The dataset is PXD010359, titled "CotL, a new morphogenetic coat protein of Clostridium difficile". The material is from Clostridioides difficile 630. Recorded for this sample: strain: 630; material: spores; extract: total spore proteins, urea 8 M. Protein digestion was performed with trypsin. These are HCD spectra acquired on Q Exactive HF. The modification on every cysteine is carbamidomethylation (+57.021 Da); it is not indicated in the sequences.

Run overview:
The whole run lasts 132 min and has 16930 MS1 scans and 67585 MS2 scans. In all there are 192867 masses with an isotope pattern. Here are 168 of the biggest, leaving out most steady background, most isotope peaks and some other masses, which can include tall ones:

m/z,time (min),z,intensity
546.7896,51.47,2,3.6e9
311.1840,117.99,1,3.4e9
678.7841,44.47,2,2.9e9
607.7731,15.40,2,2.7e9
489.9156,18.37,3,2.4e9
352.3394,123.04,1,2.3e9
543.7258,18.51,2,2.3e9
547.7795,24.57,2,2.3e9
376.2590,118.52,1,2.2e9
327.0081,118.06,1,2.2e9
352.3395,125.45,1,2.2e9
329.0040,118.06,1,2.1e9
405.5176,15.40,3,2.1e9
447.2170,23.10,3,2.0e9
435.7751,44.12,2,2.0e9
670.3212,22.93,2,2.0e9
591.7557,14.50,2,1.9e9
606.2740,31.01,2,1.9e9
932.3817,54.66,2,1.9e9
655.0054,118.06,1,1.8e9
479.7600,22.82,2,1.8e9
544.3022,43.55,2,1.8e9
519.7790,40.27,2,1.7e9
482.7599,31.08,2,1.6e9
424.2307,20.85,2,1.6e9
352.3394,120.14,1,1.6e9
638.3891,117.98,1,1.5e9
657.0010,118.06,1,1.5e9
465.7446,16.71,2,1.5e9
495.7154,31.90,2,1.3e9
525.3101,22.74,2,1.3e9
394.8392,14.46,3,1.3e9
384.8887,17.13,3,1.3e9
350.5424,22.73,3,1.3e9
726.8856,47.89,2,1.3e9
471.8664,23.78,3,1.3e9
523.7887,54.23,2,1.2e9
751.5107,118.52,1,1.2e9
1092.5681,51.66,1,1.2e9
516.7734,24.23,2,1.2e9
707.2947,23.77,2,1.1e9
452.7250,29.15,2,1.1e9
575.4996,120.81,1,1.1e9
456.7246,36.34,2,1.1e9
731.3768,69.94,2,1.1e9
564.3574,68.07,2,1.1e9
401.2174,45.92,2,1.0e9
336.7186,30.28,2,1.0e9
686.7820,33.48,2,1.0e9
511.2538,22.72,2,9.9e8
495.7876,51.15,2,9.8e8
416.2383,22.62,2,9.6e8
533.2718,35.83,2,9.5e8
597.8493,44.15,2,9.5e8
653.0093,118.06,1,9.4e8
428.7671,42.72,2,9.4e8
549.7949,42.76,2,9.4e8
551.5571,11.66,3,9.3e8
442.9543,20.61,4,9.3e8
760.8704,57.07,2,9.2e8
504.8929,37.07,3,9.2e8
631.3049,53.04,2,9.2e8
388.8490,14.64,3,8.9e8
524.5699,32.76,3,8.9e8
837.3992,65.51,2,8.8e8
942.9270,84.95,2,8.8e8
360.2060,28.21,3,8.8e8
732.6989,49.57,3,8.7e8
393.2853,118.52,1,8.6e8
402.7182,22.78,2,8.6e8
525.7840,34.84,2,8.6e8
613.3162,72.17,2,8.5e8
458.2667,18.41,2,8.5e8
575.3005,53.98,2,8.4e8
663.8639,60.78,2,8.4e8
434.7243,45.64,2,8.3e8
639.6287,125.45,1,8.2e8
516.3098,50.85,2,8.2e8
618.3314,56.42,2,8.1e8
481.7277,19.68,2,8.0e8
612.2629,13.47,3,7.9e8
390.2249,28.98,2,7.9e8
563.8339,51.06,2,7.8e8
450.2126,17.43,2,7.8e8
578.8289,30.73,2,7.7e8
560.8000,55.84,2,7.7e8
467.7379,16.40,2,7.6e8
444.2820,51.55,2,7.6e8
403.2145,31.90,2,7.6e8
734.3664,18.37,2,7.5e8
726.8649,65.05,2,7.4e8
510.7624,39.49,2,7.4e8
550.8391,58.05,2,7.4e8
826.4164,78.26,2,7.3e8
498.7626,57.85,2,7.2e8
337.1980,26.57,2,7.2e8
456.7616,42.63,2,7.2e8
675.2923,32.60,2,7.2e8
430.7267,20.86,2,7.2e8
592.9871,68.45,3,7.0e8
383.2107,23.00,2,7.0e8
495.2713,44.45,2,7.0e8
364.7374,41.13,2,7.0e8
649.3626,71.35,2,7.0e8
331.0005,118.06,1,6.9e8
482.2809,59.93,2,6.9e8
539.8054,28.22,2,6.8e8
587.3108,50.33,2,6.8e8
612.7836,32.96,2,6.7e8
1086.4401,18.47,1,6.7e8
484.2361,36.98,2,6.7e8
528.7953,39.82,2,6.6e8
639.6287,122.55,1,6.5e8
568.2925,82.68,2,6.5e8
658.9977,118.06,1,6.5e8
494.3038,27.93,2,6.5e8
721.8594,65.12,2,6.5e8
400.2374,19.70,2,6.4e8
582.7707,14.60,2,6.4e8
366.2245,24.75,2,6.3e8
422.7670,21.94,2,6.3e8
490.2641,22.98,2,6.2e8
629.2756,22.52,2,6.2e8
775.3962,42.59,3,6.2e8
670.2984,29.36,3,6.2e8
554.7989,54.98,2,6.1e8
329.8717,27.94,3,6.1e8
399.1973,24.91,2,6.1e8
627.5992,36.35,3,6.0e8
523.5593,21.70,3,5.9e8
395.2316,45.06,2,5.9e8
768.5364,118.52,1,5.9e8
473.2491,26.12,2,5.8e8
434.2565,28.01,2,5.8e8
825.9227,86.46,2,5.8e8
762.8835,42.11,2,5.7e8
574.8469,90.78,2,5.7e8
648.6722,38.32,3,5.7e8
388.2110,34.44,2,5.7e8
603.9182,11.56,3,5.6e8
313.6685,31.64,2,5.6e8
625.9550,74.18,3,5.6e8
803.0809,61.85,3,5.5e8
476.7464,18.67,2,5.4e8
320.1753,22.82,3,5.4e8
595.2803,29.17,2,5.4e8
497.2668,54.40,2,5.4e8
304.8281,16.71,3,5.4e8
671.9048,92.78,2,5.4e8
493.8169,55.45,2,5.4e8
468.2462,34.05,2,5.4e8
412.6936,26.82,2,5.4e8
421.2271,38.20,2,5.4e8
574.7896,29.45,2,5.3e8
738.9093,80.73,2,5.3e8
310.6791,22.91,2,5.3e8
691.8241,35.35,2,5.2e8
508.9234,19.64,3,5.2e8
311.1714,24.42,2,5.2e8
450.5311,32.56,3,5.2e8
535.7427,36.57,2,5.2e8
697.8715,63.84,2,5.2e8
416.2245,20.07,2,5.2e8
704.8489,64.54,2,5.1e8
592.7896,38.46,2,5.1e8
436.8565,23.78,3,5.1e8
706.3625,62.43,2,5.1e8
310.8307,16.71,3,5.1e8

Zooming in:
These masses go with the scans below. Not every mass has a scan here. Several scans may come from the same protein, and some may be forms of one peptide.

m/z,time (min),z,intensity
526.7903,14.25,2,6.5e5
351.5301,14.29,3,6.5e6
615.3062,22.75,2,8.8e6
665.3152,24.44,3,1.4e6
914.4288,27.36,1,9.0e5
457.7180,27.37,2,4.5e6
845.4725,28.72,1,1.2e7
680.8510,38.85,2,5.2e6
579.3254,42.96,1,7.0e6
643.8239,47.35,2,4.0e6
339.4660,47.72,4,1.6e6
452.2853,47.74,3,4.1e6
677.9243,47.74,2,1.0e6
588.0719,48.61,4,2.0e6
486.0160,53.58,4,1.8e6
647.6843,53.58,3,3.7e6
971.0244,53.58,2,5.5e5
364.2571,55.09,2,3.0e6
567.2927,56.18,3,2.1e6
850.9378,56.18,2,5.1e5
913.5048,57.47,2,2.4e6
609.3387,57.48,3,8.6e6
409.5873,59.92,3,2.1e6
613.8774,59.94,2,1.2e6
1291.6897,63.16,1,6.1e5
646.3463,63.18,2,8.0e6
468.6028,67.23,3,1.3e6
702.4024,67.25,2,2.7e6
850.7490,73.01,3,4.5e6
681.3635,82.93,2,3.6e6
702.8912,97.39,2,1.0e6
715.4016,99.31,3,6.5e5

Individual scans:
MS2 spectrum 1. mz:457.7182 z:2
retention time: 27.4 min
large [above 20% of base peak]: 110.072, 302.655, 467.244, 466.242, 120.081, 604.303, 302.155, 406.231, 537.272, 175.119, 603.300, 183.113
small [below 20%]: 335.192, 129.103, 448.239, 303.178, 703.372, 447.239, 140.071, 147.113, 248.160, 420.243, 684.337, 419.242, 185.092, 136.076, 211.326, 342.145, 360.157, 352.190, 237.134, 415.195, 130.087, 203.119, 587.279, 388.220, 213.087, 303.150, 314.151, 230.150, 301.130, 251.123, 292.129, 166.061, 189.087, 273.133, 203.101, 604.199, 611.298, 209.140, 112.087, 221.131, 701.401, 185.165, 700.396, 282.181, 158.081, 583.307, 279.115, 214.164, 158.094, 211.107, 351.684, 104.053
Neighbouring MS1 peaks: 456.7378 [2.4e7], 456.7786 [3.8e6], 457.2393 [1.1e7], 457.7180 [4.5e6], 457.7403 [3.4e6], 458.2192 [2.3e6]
Rank 1: ETFMASTK (prob. 99%)
From: Phosphate acyltransferase (plsX, Q18B41)
Peak assignments:
104.053 → immonium M
120.081 → immonium F
129.103 → y(1)-18
130.087 → y(1)-17
147.113 → y(1)
203.101 → a(2)
213.087 → b(2)-18
230.150 → y(2)-18
248.160 → y(2)
335.192 → y(3)
360.157 → b(3)-18
388.220 → y(4)-18
406.231 → y(4)
537.272 → y(5)
684.337 → y(6)

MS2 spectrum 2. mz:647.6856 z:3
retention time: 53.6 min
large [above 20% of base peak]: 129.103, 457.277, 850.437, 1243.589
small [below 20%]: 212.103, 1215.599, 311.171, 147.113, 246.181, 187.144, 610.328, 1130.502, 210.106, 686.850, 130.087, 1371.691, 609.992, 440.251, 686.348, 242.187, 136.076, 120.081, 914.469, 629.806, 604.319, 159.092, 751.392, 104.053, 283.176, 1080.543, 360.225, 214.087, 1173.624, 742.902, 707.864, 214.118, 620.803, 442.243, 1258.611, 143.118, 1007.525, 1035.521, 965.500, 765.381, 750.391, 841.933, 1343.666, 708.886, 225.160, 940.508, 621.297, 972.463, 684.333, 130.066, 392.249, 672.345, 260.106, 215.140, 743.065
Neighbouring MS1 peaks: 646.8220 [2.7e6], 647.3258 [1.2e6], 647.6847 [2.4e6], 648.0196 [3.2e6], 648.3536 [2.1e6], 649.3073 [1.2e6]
Rank 1: IKGIDRPCLCSAIPNVK (prob. 99%)
From: Phosphate acyltransferase (plsX, Q18B41)
Peak assignments:
129.103 → y(1)-18
130.087 → y(1)-17
147.113 → y(1)
225.160 → b(2)-17
242.187 → b(2)
246.181 → y(2)
311.171 → int(PNV)
360.225 → y(3)
440.251 → y(4)-17
442.243 → int(GIDR)
457.277 → y(4)
609.992 → y(16)^3
610.328 → y(16)^3 M+1
620.803 → y(11)-18^2
621.297 → y(11)-17^2
686.348 → b(12)^2
686.850 → b(12)^2 M+1
707.864 → y(12)^2
765.381 → y(13)^2
841.933 → y(15)-17^2
850.437 → y(15)^2
940.508 → b(8)
1258.611 → y(11)
1371.691 → b(12)

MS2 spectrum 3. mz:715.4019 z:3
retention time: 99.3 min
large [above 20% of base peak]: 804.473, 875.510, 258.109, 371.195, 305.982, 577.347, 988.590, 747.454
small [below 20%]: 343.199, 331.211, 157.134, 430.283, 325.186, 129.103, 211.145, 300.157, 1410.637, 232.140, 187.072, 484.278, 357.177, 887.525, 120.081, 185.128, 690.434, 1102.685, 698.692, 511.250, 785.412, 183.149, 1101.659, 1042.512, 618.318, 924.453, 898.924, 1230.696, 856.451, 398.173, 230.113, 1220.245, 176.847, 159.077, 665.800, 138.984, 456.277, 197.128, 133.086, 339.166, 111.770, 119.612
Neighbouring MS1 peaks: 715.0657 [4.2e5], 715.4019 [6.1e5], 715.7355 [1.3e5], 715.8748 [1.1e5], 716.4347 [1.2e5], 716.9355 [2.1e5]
Rank 1: ADAIISAGNTGALLAGGLFVVGR isolated at M+1 (prob. 99%)
From: Phosphate acyltransferase (plsX, Q18B41)
Peak assignments:
120.081 → immonium F
157.134 → int(AI-28)
159.077 → a(2)
185.128 → int(AI)
187.072 → b(2)
230.113 → a(3)
232.140 → y(2)
258.109 → b(3)
300.157 → int(DAI)
331.211 → y(3)
343.199 → a(4)
371.195 → b(4)
430.283 → y(4)
484.278 → b(5)
577.347 → y(5)
690.434 → y(6)
747.454 → y(7)
804.473 → y(8)
875.510 → y(9)
988.590 → y(10)
1042.512 → b(12)

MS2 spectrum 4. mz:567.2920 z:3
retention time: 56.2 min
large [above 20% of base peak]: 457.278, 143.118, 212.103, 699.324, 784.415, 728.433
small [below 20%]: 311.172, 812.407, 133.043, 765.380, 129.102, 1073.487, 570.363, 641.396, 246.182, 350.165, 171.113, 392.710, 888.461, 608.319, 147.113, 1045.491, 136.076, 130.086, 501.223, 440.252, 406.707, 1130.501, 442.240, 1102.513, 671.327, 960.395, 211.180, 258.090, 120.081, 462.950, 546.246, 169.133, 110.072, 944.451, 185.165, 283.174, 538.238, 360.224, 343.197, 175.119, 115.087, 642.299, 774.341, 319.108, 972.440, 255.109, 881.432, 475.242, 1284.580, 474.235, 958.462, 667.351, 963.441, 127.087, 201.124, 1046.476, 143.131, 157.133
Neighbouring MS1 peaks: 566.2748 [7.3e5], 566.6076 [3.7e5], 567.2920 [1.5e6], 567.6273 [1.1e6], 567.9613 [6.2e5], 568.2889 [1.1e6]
Relative to scan 2, the neutral mass is about 241.18 Da lighter. Recurring here: that scan's y(1), y(2), y(3), y(4) and y(13)^2. Moved by the same mass: that scan's b(8) to 699.324 (b(6) here), b(12) to 1130.501 (b(10) here).
Rank 1: GIDRPCLCSAIPNVK (prob. 99%)
From: Phosphate acyltransferase (plsX, Q18B41)
Peak assignments:
129.102 → y(1)-18
130.086 → y(1)-17
133.043 → immonium C(cam)
143.118 → a(2)
147.113 → y(1)
171.113 → b(2)
212.103 → int(PN)
246.182 → y(2)
258.090 → int(PC)
311.172 → int(PNV)
319.108 → int(CSA)
343.197 → y(3)-17
350.165 → b(6)^2
360.224 → y(3)
406.707 → b(7)^2
440.252 → y(4)-17
442.240 → b(4)
457.278 → y(4)
570.363 → y(5)
641.396 → y(6)
671.327 → a(6)
699.324 → b(6)
728.433 → y(7)
765.380 → y(13)^2
784.415 → a(7)
812.407 → b(7)
888.461 → y(8)
972.440 → b(8)
1102.513 → a(10)
1130.501 → b(10)

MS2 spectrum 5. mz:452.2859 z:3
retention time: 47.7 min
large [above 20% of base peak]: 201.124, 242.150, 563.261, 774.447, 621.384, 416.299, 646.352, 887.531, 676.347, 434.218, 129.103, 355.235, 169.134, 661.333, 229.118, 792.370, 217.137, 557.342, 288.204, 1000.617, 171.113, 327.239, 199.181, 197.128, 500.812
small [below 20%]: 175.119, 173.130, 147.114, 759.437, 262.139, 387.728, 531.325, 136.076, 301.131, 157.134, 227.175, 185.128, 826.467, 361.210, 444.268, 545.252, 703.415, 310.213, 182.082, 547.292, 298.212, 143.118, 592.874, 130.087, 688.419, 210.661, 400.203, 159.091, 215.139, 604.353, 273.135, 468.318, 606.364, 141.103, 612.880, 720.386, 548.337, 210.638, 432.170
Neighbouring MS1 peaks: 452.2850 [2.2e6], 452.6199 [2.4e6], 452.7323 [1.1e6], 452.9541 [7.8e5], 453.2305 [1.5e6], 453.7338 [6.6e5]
Rank 1: IGALLIKDDLRK (prob. 99%)
From: Phosphate acyltransferase (plsX, Q18B41)
Peak assignments:
129.103 → y(1)-18
130.087 → y(1)-17
143.118 → a(2)
147.114 → y(1)
157.134 → int(AL-28)
171.113 → b(2)
185.128 → int(AL)
199.181 → int(LL-28)
201.124 → int(DL-28)
227.175 → int(LL)
229.118 → int(DL)
242.150 → b(3)
298.212 → int(ALL)
327.239 → a(4)
355.235 → b(4)
387.728 → y(6)^2
416.299 → y(3)
444.268 → y(7)^2
468.318 → b(5)
500.812 → y(8)^2
531.325 → y(4)
592.874 → y(10)^2
621.384 → y(11)^2
646.352 → y(5)
774.447 → y(6)
887.531 → y(7)
1000.617 → y(8)

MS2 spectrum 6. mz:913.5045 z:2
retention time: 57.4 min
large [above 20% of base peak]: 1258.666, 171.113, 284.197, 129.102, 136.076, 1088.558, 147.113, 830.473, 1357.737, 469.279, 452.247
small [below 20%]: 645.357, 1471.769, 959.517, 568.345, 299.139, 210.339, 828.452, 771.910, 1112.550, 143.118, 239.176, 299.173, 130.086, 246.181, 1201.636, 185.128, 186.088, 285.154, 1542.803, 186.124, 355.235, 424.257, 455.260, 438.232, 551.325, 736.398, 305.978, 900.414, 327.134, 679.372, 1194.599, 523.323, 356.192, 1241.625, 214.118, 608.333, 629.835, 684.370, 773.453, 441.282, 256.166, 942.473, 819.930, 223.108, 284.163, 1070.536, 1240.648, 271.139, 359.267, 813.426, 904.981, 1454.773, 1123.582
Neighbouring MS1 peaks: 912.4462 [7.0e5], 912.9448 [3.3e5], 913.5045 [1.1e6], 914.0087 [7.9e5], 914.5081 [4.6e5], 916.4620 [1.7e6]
Rank 1: VALANVGLEEGKGNDLVK (prob. 99%)
From: Phosphate acyltransferase (plsX, Q18B41)
Peak assignments:
129.102 → y(1)-18
130.086 → y(1)-17
143.118 → a(2)
147.113 → y(1)
171.113 → b(2)
185.128 → int(AL)
186.088 → int(AN)
186.124 → int(GK)
214.118 → int(NV)
246.181 → y(2)
256.166 → int(ALA)
271.139 → int(NVG)
284.197 → b(3)
285.154 → int(ANV)
299.173 → int(LAN)
355.235 → b(4)
359.267 → y(3)
441.282 → a(5)
452.247 → b(5)-17
469.279 → b(5)
551.325 → b(6)-17
568.345 → b(6)
608.333 → b(7)-17
629.835 → y(12)^2
645.357 → y(6)
679.372 → y(13)^2
736.398 → y(14)^2
771.910 → y(15)^2
773.453 → y(7)
819.930 → y(16)-17^2
828.452 → y(16)^2
830.473 → y(8)
904.981 → precursor-17^2
959.517 → y(9)
1070.536 → y(10)-18
1088.558 → y(10)
1201.636 → y(11)
1240.648 → y(12)-18
1241.625 → y(12)-17
1258.666 → y(12)
1357.737 → y(13)
1471.769 → y(14)
1542.803 → y(15)

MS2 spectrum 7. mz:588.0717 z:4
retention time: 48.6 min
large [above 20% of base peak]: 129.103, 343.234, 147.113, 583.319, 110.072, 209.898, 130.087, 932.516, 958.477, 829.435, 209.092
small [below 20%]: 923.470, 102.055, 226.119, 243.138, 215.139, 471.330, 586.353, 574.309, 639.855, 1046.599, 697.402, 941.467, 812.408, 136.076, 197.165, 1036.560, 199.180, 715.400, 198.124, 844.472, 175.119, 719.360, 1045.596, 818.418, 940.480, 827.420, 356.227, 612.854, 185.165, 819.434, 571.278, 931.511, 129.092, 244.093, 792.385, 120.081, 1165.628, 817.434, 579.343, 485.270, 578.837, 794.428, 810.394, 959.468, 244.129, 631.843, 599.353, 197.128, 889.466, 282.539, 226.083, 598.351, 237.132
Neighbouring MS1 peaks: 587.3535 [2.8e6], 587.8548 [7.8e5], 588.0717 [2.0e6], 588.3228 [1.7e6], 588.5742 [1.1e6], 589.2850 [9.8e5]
Rank 1: NKLEIVHTTEIIENEDKPVK (prob. 99%)
From: Phosphate acyltransferase (plsX, Q18B41)
Peak assignments:
102.055 → immonium E
110.072 → immonium H
129.103 → y(1)-18
130.087 → y(1)-17
147.113 → y(1)
197.128 → int(PV)
226.083 → int(EN-18)
226.119 → b(2)-17
237.132 → int(VH)
243.138 → b(4)^2
244.093 → int(EN)
244.129 → int(DK)
343.234 → y(3)
356.227 → b(3)
471.330 → y(4)
485.270 → b(4)
574.309 → b(10)-18^2
583.319 → b(10)^2
586.353 → y(5)
598.351 → b(5)
639.855 → b(11)^2
715.400 → y(6)
812.408 → y(7)-17
818.418 → y(14)-17^2
829.435 → y(7)
940.480 → y(8)-18
941.467 → y(8)-17
958.477 → y(8)
1036.560 → b(9)
1165.628 → b(10)

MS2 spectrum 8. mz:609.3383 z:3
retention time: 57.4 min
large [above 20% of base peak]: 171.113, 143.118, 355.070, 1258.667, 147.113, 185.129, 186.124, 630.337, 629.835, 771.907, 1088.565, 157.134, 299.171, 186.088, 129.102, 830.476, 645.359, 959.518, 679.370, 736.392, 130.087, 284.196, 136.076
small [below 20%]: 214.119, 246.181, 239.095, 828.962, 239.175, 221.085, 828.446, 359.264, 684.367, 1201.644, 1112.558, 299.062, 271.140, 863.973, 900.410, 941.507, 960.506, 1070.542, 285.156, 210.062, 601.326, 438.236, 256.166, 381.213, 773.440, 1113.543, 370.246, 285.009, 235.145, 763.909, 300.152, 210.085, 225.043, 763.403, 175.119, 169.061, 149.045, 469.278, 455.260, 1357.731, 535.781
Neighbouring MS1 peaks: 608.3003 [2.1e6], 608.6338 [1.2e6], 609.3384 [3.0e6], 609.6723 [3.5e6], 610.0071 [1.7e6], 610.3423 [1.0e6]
Same neutral mass as scan 6, at another charge and at about the same time. The peaks in common include that scan's y(11), y(12), y(12)^2, y(13), y(13)^2, y(14)^2, y(15)^2 and y(16)^2.
Rank 1: VALANVGLEEGKGNDLVK (prob. 99%)
From: Phosphate acyltransferase (plsX, Q18B41)
Peak assignments:
129.102 → y(1)-18
130.087 → y(1)-17
143.118 → a(2)
147.113 → y(1)
157.134 → int(AL-28)
171.113 → b(2)
185.129 → int(AL)
186.088 → int(AN)
186.124 → int(GK)
214.119 → int(NV)
246.181 → y(2)
256.166 → int(ALA)
271.140 → int(NVG)
284.196 → b(3)
285.156 → int(ANV)
299.171 → int(LAN)
359.264 → y(3)
469.278 → b(5)
535.781 → y(10)-18^2
601.326 → y(11)^2
629.835 → y(12)^2
630.337 → y(12)^2 M+1
645.359 → y(6)
679.370 → y(13)^2
736.392 → y(14)^2
763.403 → y(15)-17^2
763.909 → y(15)-17^2 M+1
771.907 → y(15)^2
828.446 → y(16)^2
830.476 → y(8)
863.973 → y(17)^2
941.507 → y(9)-18
959.518 → y(9)
1070.542 → y(10)-18
1088.565 → y(10)
1201.644 → y(11)
1258.667 → y(12)
1357.731 → y(13)

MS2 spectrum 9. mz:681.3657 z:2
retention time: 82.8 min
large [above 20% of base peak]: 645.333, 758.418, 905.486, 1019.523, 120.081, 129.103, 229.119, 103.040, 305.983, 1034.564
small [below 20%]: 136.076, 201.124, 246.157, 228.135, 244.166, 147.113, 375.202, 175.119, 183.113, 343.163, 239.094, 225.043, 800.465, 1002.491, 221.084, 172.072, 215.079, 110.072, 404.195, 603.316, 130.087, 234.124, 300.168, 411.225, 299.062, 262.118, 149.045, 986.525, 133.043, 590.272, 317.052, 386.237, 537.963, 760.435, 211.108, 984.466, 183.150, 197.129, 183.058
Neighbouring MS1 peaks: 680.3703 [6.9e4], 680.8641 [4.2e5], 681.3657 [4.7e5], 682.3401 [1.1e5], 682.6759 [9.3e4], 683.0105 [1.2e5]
Rank 1: LDLNFIGNVEAR isolated at M+1 (prob. 99%)
From: Phosphate acyltransferase (plsX, Q18B41)
Peak assignments:
120.081 → immonium F
172.072 → int(GN)
175.119 → y(1)
201.124 → a(2)
211.108 → b(2)-18
228.135 → int(LN)
229.119 → b(2)
234.124 → int(NF-28)
246.157 → y(2)
262.118 → int(NF)
343.163 → int(DLN)
375.202 → y(3)
603.316 → b(5)
645.333 → y(6)
758.418 → y(7)
905.486 → y(8)
986.525 → b(9)
1019.523 → y(9)

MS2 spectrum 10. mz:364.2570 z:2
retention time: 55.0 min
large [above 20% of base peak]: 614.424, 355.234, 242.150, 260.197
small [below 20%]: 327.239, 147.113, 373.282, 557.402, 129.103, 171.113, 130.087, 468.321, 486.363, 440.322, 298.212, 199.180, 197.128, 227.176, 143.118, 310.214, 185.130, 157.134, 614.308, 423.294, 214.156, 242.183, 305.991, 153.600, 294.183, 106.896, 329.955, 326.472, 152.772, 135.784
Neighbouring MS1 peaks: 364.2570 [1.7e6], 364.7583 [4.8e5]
Against scan 5, the neutral mass is about 627.34 Da lighter. Recurring here: scan 5's b(2), b(3), b(4), b(5) and y(1). Shifted by that mass: that scan's y(7) to 260.197 (y(2) here), y(8) to 373.282 (y(3) here).
Rank 1: IGALLIK (prob. 99%)
From: Phosphate acyltransferase (plsX, Q18B41)
Peak assignments:
129.103 → y(1)-18
130.087 → y(1)-17
143.118 → a(2)
147.113 → y(1)
157.134 → int(AL-28)
171.113 → b(2)
185.130 → int(AL)
199.180 → int(LL-28)
214.156 → a(3)
227.176 → int(LL)
242.150 → b(3)
260.197 → y(2)
298.212 → int(ALL)
327.239 → a(4)
355.234 → b(4)
373.282 → y(3)
440.322 → a(5)
468.321 → b(5)
486.363 → y(4)
557.402 → y(5)
614.424 → y(6)

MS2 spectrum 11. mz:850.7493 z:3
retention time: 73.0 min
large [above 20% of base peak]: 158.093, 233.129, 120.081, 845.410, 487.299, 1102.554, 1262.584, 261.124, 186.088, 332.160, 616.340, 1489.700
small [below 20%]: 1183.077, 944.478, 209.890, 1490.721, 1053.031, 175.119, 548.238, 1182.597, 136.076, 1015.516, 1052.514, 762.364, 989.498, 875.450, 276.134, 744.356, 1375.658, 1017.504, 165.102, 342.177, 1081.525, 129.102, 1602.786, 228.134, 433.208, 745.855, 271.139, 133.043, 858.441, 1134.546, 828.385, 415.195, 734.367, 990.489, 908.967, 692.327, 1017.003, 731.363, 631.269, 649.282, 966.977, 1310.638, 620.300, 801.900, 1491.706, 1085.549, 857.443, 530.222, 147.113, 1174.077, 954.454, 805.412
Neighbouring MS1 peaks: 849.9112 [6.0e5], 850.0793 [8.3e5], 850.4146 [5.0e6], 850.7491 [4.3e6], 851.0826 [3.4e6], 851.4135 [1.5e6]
Rank 1: unassigned

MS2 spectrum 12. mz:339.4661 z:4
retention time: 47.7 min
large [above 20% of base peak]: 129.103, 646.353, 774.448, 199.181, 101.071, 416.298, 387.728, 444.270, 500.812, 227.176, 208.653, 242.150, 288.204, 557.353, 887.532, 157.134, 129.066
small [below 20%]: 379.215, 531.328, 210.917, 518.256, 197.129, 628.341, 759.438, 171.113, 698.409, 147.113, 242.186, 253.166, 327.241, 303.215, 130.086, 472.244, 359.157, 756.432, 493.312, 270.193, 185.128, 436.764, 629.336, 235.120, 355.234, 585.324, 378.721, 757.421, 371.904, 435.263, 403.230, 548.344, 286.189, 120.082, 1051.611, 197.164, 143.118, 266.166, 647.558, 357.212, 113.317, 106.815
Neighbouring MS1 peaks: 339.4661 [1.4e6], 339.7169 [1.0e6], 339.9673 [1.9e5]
Same neutral mass as scan 5, in a different charge state and at about the same time. The peaks in common include scan 5's y(3), y(4), y(5), y(6), y(6)^2, y(7), y(7)^2 and y(8)^2.
Rank 1: IGALLIKDDLRK (prob. 99%)
From: Phosphate acyltransferase (plsX, Q18B41)
Peak assignments:
101.071 → int(GA-28)
129.066 → int(GA)
129.103 → y(1)-18
130.086 → y(1)-17
143.118 → a(2)
147.113 → y(1)
157.134 → int(AL-28)
171.113 → b(2)
185.128 → int(AL)
199.181 → int(LL-28)
208.653 → y(3)^2
227.176 → int(LL)
242.150 → b(3)
242.186 → int(IK)
266.166 → y(4)^2
270.193 → int(LR)
286.189 → y(2)-17
303.215 → y(2)
327.241 → a(4)
355.234 → b(4)
357.212 → int(IKD)
359.157 → int(KDD)
371.904 → y(9)^3
378.721 → y(6)-18^2
379.215 → y(6)-17^2
387.728 → y(6)^2
416.298 → y(3)
435.263 → y(7)-18^2
444.270 → y(7)^2
472.244 → int(IKDD)
500.812 → y(8)^2
531.328 → y(4)
548.344 → y(9)-18^2
557.353 → y(9)^2
628.341 → y(5)-18
646.353 → y(5)
756.432 → y(6)-18
757.421 → y(6)-17
774.448 → y(6)
887.532 → y(7)

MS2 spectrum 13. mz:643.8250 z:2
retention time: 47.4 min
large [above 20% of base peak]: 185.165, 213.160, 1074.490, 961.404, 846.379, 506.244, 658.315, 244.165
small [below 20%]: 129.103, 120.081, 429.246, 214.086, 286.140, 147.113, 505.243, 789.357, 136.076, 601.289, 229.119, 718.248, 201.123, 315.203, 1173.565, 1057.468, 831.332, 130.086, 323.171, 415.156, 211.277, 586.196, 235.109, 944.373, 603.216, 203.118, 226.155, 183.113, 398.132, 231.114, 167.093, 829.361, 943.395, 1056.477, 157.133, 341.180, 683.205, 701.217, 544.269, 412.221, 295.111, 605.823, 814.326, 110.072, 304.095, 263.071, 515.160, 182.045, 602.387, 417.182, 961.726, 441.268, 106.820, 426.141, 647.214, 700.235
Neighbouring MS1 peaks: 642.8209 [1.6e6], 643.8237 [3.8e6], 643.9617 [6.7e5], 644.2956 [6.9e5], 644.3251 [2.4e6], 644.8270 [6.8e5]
Rank 1: IVIDGMGGDNAPK (prob. 99%)
From: Phosphate acyltransferase (plsX, Q18B41)
Peak assignments:
129.103 → y(1)-18
130.086 → y(1)-17
147.113 → y(1)
185.165 → a(2)
201.123 → int(ID-28)
213.160 → b(2)
226.155 → y(2)-18
229.119 → int(ID)
244.165 → y(2)
286.140 → int(IDG)
304.095 → int(DGM)
315.203 → y(3)
412.221 → y(4)-17
417.182 → int(IDGM)
429.246 → y(4)
441.268 → b(4)
544.269 → y(5)
601.289 → y(6)
658.315 → y(7)
789.357 → y(8)
846.379 → y(9)
943.395 → y(10)-18
944.373 → y(10)-17
961.404 → y(10)
1056.477 → y(11)-18
1057.468 → y(11)-17
1074.490 → y(11)
1173.565 → y(12)

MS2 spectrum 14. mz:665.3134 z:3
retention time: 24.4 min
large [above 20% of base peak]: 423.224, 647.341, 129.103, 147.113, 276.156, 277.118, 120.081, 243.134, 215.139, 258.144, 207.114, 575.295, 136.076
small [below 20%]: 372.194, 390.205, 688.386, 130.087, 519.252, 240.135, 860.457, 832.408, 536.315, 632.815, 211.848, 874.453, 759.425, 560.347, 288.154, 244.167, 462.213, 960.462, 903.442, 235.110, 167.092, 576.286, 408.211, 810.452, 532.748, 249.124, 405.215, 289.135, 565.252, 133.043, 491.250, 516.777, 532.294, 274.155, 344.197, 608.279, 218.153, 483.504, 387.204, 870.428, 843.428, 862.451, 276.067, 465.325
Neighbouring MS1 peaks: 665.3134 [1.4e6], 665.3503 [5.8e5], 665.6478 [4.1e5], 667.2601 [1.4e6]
Rank 1: RGM[Oxidation]TLIADCGANADCKPK (prob. 99%)
From: Phosphate acyltransferase (plsX, Q18B41)
Peak assignments:
129.103 → y(1)-18
130.087 → y(1)-17
133.043 → immonium C(cam)
147.113 → y(1)
244.167 → y(2)
288.154 → b(5)^2
462.213 → b(4)
532.294 → y(4)
575.295 → b(5)
688.386 → b(6)
759.425 → b(7)
810.452 → b(8)-64
832.408 → y(7)
874.453 → b(8)
903.442 → y(8)
960.462 → y(9)

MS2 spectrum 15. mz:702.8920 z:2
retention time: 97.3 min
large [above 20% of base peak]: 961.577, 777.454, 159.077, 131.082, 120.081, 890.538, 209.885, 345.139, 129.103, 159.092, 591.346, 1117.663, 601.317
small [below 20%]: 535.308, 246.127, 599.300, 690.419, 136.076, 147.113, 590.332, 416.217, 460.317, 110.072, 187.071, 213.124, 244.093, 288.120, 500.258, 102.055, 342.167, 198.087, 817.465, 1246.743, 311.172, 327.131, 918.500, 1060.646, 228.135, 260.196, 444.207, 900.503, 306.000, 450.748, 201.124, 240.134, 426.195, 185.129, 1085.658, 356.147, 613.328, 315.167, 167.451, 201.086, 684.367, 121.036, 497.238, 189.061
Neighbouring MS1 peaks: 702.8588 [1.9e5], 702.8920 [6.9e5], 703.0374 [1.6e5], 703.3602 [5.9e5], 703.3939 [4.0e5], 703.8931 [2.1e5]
Rank 1: SAEGVALSVMSLIK (prob. 99%)
From: Phosphate acyltransferase (plsX, Q18B41)
Peak assignments:
102.055 → immonium E
129.103 → y(1)-18
131.082 → a(2)
147.113 → y(1)
159.077 → b(2)
185.129 → int(AL)
187.071 → int(EG)
201.086 → int(AE)
201.124 → int(LS)
228.135 → int(GVA)
260.196 → y(2)
288.120 → b(3)
327.131 → b(4)-18
345.139 → b(4)
416.217 → a(5)
426.195 → b(5)-18
444.207 → b(5)
460.317 → y(4)
497.238 → b(6)-18
591.346 → y(5)
690.419 → y(6)
777.454 → y(7)
890.538 → y(8)
961.577 → y(9)
1060.646 → y(10)
1117.663 → y(11)

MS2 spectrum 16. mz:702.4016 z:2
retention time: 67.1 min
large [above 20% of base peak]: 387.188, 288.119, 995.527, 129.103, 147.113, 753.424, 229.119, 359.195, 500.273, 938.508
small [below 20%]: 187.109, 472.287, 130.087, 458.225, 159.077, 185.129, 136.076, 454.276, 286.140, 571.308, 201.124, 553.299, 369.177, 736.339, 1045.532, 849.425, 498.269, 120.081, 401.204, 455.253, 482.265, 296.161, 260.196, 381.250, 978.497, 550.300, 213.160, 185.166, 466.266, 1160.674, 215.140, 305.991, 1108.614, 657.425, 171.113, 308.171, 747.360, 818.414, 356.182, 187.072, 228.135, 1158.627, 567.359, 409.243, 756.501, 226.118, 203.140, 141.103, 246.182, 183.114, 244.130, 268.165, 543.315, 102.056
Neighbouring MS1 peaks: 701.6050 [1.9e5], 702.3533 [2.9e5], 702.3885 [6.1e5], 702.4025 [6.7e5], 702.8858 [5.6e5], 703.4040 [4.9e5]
Rank 1: KDSSMVVALNLVK (prob. 90%)
From: Phosphate acyltransferase (plsX, Q18B41)
Peak assignments:
129.103 → y(1)-18
130.087 → y(1)-17
147.113 → y(1)
226.118 → b(2)-18
244.130 → b(2)
246.182 → y(2)
571.308 → b(11)-17^2
657.425 → y(6)
747.360 → b(7)
756.501 → y(7)
818.414 → b(8)
1045.532 → b(10)
1158.627 → b(11)
1160.674 → y(11)

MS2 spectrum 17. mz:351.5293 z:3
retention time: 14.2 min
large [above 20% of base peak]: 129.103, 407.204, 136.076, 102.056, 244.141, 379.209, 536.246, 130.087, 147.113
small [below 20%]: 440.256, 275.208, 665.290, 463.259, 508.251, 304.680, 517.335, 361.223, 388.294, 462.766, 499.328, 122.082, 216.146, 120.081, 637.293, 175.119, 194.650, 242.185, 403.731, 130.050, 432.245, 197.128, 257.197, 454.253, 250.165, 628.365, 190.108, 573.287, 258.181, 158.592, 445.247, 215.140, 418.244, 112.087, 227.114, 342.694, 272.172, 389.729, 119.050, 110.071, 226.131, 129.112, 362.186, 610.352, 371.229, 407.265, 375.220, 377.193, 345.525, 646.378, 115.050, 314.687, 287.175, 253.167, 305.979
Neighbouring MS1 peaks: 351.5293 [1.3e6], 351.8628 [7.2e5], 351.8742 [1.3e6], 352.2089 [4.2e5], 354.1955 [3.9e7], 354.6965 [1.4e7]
Rank 1: RSYEEIKK (prob. 99%)
From: Phosphate acyltransferase (plsX, Q18B41)
Peak assignments:
102.056 → immonium E
112.087 → immonium R-17
129.103 → y(1)-18
129.112 → a(1)
130.087 → y(1)-17
136.076 → immonium Y
147.113 → y(1)
194.650 → y(3)^2
216.146 → a(2)
226.131 → b(2)-18
227.114 → b(2)-17
242.185 → int(IK)
244.141 → b(2)
250.165 → y(4)-18^2
257.197 → y(2)-18
258.181 → y(2)-17
275.208 → y(2)
314.687 → y(5)-18^2
345.525 → precursor-18^3
371.229 → int(EIK)
379.209 → a(3)
388.294 → y(3)
407.204 → b(3)
499.328 → y(4)-18
508.251 → a(4)
517.335 → y(4)
536.246 → b(4)
628.365 → y(5)-18
637.293 → a(5)
646.378 → y(5)
665.290 → b(5)

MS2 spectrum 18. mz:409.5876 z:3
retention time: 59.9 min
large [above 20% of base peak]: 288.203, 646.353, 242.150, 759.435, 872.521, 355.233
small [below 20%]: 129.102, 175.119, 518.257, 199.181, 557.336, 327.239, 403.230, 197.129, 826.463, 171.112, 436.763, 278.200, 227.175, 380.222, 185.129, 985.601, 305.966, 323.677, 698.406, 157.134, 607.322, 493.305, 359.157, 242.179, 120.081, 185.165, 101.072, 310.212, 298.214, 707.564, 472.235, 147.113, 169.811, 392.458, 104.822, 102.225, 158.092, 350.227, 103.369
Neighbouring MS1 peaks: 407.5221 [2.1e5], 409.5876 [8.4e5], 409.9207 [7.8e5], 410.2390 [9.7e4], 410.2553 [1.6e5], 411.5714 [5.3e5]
Compared with scan 12, this peptide measures about 128.09 Da lighter. Shared peaks include that scan's b(2), b(3) and b(4). Shifted by that mass: scan 12's y(2) to 175.119 (y(1) here), y(3) to 288.203 (y(2) here), y(4) to 403.230 (y(3) here), y(5) to 518.257 (y(4) here), y(6) to 646.353 (y(5) here).
Rank 1: IGALLIKDDLR (prob. 99%)
From: Phosphate acyltransferase (plsX, Q18B41)
Peak assignments:
157.134 → int(AL-28)
158.092 → y(1)-17
171.112 → b(2)
175.119 → y(1)
185.129 → int(AL)
199.181 → int(LL-28)
227.175 → int(LL)
242.150 → b(3)
288.203 → y(2)
298.214 → int(ALL)
323.677 → y(5)^2
327.239 → a(4)
355.233 → b(4)
359.157 → int(KDD)
380.222 → y(6)^2
403.230 → y(3)
436.763 → y(7)^2
493.305 → y(8)^2
518.257 → y(4)
557.336 → y(10)^2
646.353 → y(5)
759.435 → y(6)
872.521 → y(7)
985.601 → y(8)

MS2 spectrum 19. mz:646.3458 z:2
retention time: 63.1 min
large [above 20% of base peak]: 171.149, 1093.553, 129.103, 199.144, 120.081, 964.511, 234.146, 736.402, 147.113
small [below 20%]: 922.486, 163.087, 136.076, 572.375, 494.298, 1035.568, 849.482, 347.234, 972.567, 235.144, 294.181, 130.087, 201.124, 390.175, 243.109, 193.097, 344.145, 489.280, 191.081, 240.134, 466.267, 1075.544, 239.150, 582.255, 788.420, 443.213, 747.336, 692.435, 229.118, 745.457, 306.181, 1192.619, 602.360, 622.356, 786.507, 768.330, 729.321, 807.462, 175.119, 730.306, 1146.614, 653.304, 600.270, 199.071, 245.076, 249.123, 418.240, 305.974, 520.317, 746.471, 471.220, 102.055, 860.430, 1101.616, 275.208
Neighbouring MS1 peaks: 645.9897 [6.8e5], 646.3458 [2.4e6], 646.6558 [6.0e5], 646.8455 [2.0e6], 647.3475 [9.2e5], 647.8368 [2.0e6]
Rank 1: VVEDINQFISK (prob. 99%)
From: Phosphate acyltransferase (plsX, Q18B41)
Peak assignments:
102.055 → immonium E
120.081 → immonium F
129.103 → y(1)-18
130.087 → y(1)-17
147.113 → y(1)
171.149 → a(2)
199.144 → b(2)
201.124 → int(IS)
229.118 → int(VE)
234.146 → y(2)
243.109 → int(NQ)
245.076 → int(ED)
344.145 → int(VED)
347.234 → y(3)
390.175 → int(NQF)
443.213 → b(4)
471.220 → int(DINQ)
494.298 → y(4)
622.356 → y(5)
736.402 → y(6)
849.482 → y(7)
964.511 → y(8)
1075.544 → y(9)-18
1093.553 → y(9)
1192.619 → y(10)

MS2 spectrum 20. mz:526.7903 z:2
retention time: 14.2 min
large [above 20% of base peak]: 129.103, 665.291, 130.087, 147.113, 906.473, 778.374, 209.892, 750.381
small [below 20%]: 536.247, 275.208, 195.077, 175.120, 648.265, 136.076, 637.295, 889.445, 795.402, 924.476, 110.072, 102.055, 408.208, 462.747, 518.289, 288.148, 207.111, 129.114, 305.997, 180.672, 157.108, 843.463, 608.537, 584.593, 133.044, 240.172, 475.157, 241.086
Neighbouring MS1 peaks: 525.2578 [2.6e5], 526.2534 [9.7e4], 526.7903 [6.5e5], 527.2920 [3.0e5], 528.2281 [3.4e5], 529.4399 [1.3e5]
The same neutral mass as scan 17, in a different charge state and at about the same time. The peaks in common include that scan's b(4), b(5), y(1) and y(2).
Rank 1: RSYEEIKK (prob. 95%)
From: Phosphate acyltransferase (plsX, Q18B41)
Peak assignments:
102.055 → immonium E
129.103 → y(1)-18
129.114 → a(1)
130.087 → y(1)-17
136.076 → immonium Y
147.113 → y(1)
275.208 → y(2)
536.247 → b(4)
637.295 → a(5)
648.265 → b(5)-17
665.291 → b(5)
750.381 → a(6)
778.374 → b(6)
889.445 → b(7)-17
906.473 → b(7)

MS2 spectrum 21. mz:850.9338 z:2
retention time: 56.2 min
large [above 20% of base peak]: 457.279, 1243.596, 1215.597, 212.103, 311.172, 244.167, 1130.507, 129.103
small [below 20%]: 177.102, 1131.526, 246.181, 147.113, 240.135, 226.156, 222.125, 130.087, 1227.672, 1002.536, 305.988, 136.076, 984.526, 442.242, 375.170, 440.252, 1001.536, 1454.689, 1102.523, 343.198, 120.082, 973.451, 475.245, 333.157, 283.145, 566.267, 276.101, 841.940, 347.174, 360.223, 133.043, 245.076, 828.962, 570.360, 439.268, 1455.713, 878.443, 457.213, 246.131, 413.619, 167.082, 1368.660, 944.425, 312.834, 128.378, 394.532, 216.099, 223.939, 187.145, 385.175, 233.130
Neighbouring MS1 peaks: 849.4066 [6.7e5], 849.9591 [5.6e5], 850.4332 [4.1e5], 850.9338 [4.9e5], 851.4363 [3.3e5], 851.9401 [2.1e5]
Rank 1: GIDRPCLCSAIPNVK isolated at M+1 (prob. 99%)
From: Phosphate acyltransferase (plsX, Q18B41)
Peak assignments:
129.103 → y(1)-18
130.087 → y(1)-17
133.043 → immonium C(cam)
147.113 → y(1)
212.103 → int(PN)
246.181 → y(2)
311.172 → int(PNV)
343.198 → y(3)-17
360.223 → y(3)
439.268 → y(4)-18
440.252 → y(4)-17
442.242 → b(4)
457.279 → y(4)
570.360 → y(5)
984.526 → y(9)-17
1001.536 → y(9)
1002.536 → y(9) M+1
1130.507 → b(10)
1215.597 → a(11)
1243.596 → b(11)
1454.689 → b(13)

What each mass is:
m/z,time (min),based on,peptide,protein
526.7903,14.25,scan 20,RSYEEIKK,plsX
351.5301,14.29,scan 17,RSYEEIKK,plsX
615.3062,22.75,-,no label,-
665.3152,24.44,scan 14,RGM[Oxidation]TLIADCGANADCKPK,plsX
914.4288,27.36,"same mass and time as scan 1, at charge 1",ETFMASTK,plsX
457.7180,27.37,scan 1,ETFMASTK,plsX
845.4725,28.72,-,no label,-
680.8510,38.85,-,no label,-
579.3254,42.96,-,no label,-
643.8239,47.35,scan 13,IVIDGMGGDNAPK,plsX
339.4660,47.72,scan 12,IGALLIKDDLRK,plsX
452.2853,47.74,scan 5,IGALLIKDDLRK,plsX
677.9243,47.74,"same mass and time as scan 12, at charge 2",IGALLIKDDLRK,plsX
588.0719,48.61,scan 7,NKLEIVHTTEIIENEDKPVK,plsX
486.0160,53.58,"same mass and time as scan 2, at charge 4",IKGIDRPCLCSAIPNVK,plsX
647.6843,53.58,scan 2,IKGIDRPCLCSAIPNVK,plsX
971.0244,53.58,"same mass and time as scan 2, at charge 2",IKGIDRPCLCSAIPNVK,plsX
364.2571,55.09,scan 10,IGALLIK,plsX
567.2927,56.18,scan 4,GIDRPCLCSAIPNVK,plsX
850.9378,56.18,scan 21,GIDRPCLCSAIPNVK isolated at M+1,plsX
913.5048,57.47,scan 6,VALANVGLEEGKGNDLVK,plsX
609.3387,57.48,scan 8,VALANVGLEEGKGNDLVK,plsX
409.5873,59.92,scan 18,IGALLIKDDLR,plsX
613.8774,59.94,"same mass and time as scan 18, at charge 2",IGALLIKDDLR,plsX
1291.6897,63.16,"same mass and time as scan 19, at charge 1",VVEDINQFISK,plsX
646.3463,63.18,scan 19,VVEDINQFISK,plsX
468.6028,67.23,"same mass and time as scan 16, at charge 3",KDSSMVVALNLVK,plsX
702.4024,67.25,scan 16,KDSSMVVALNLVK,plsX
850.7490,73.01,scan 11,no label,-
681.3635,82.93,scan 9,LDLNFIGNVEAR isolated at M+1,plsX
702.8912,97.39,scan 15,SAEGVALSVMSLIK,plsX
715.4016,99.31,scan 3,ADAIISAGNTGALLAGGLFVVGR isolated at M+1,plsX

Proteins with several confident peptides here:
- Scans 1, 2, 3, 4, 5, 6, 7, 8, 9, 10, 12, 13, 14, 15, 16, 17, 18, 19, 20 and 21: 16 peptides of Phosphate acyltransferase (plsX, Q18B41). These scans cover residues 3-15, 53-72, 78-90, 94-151, 175-212, 235-256, 259-270 and 319-329 of its 340 residues.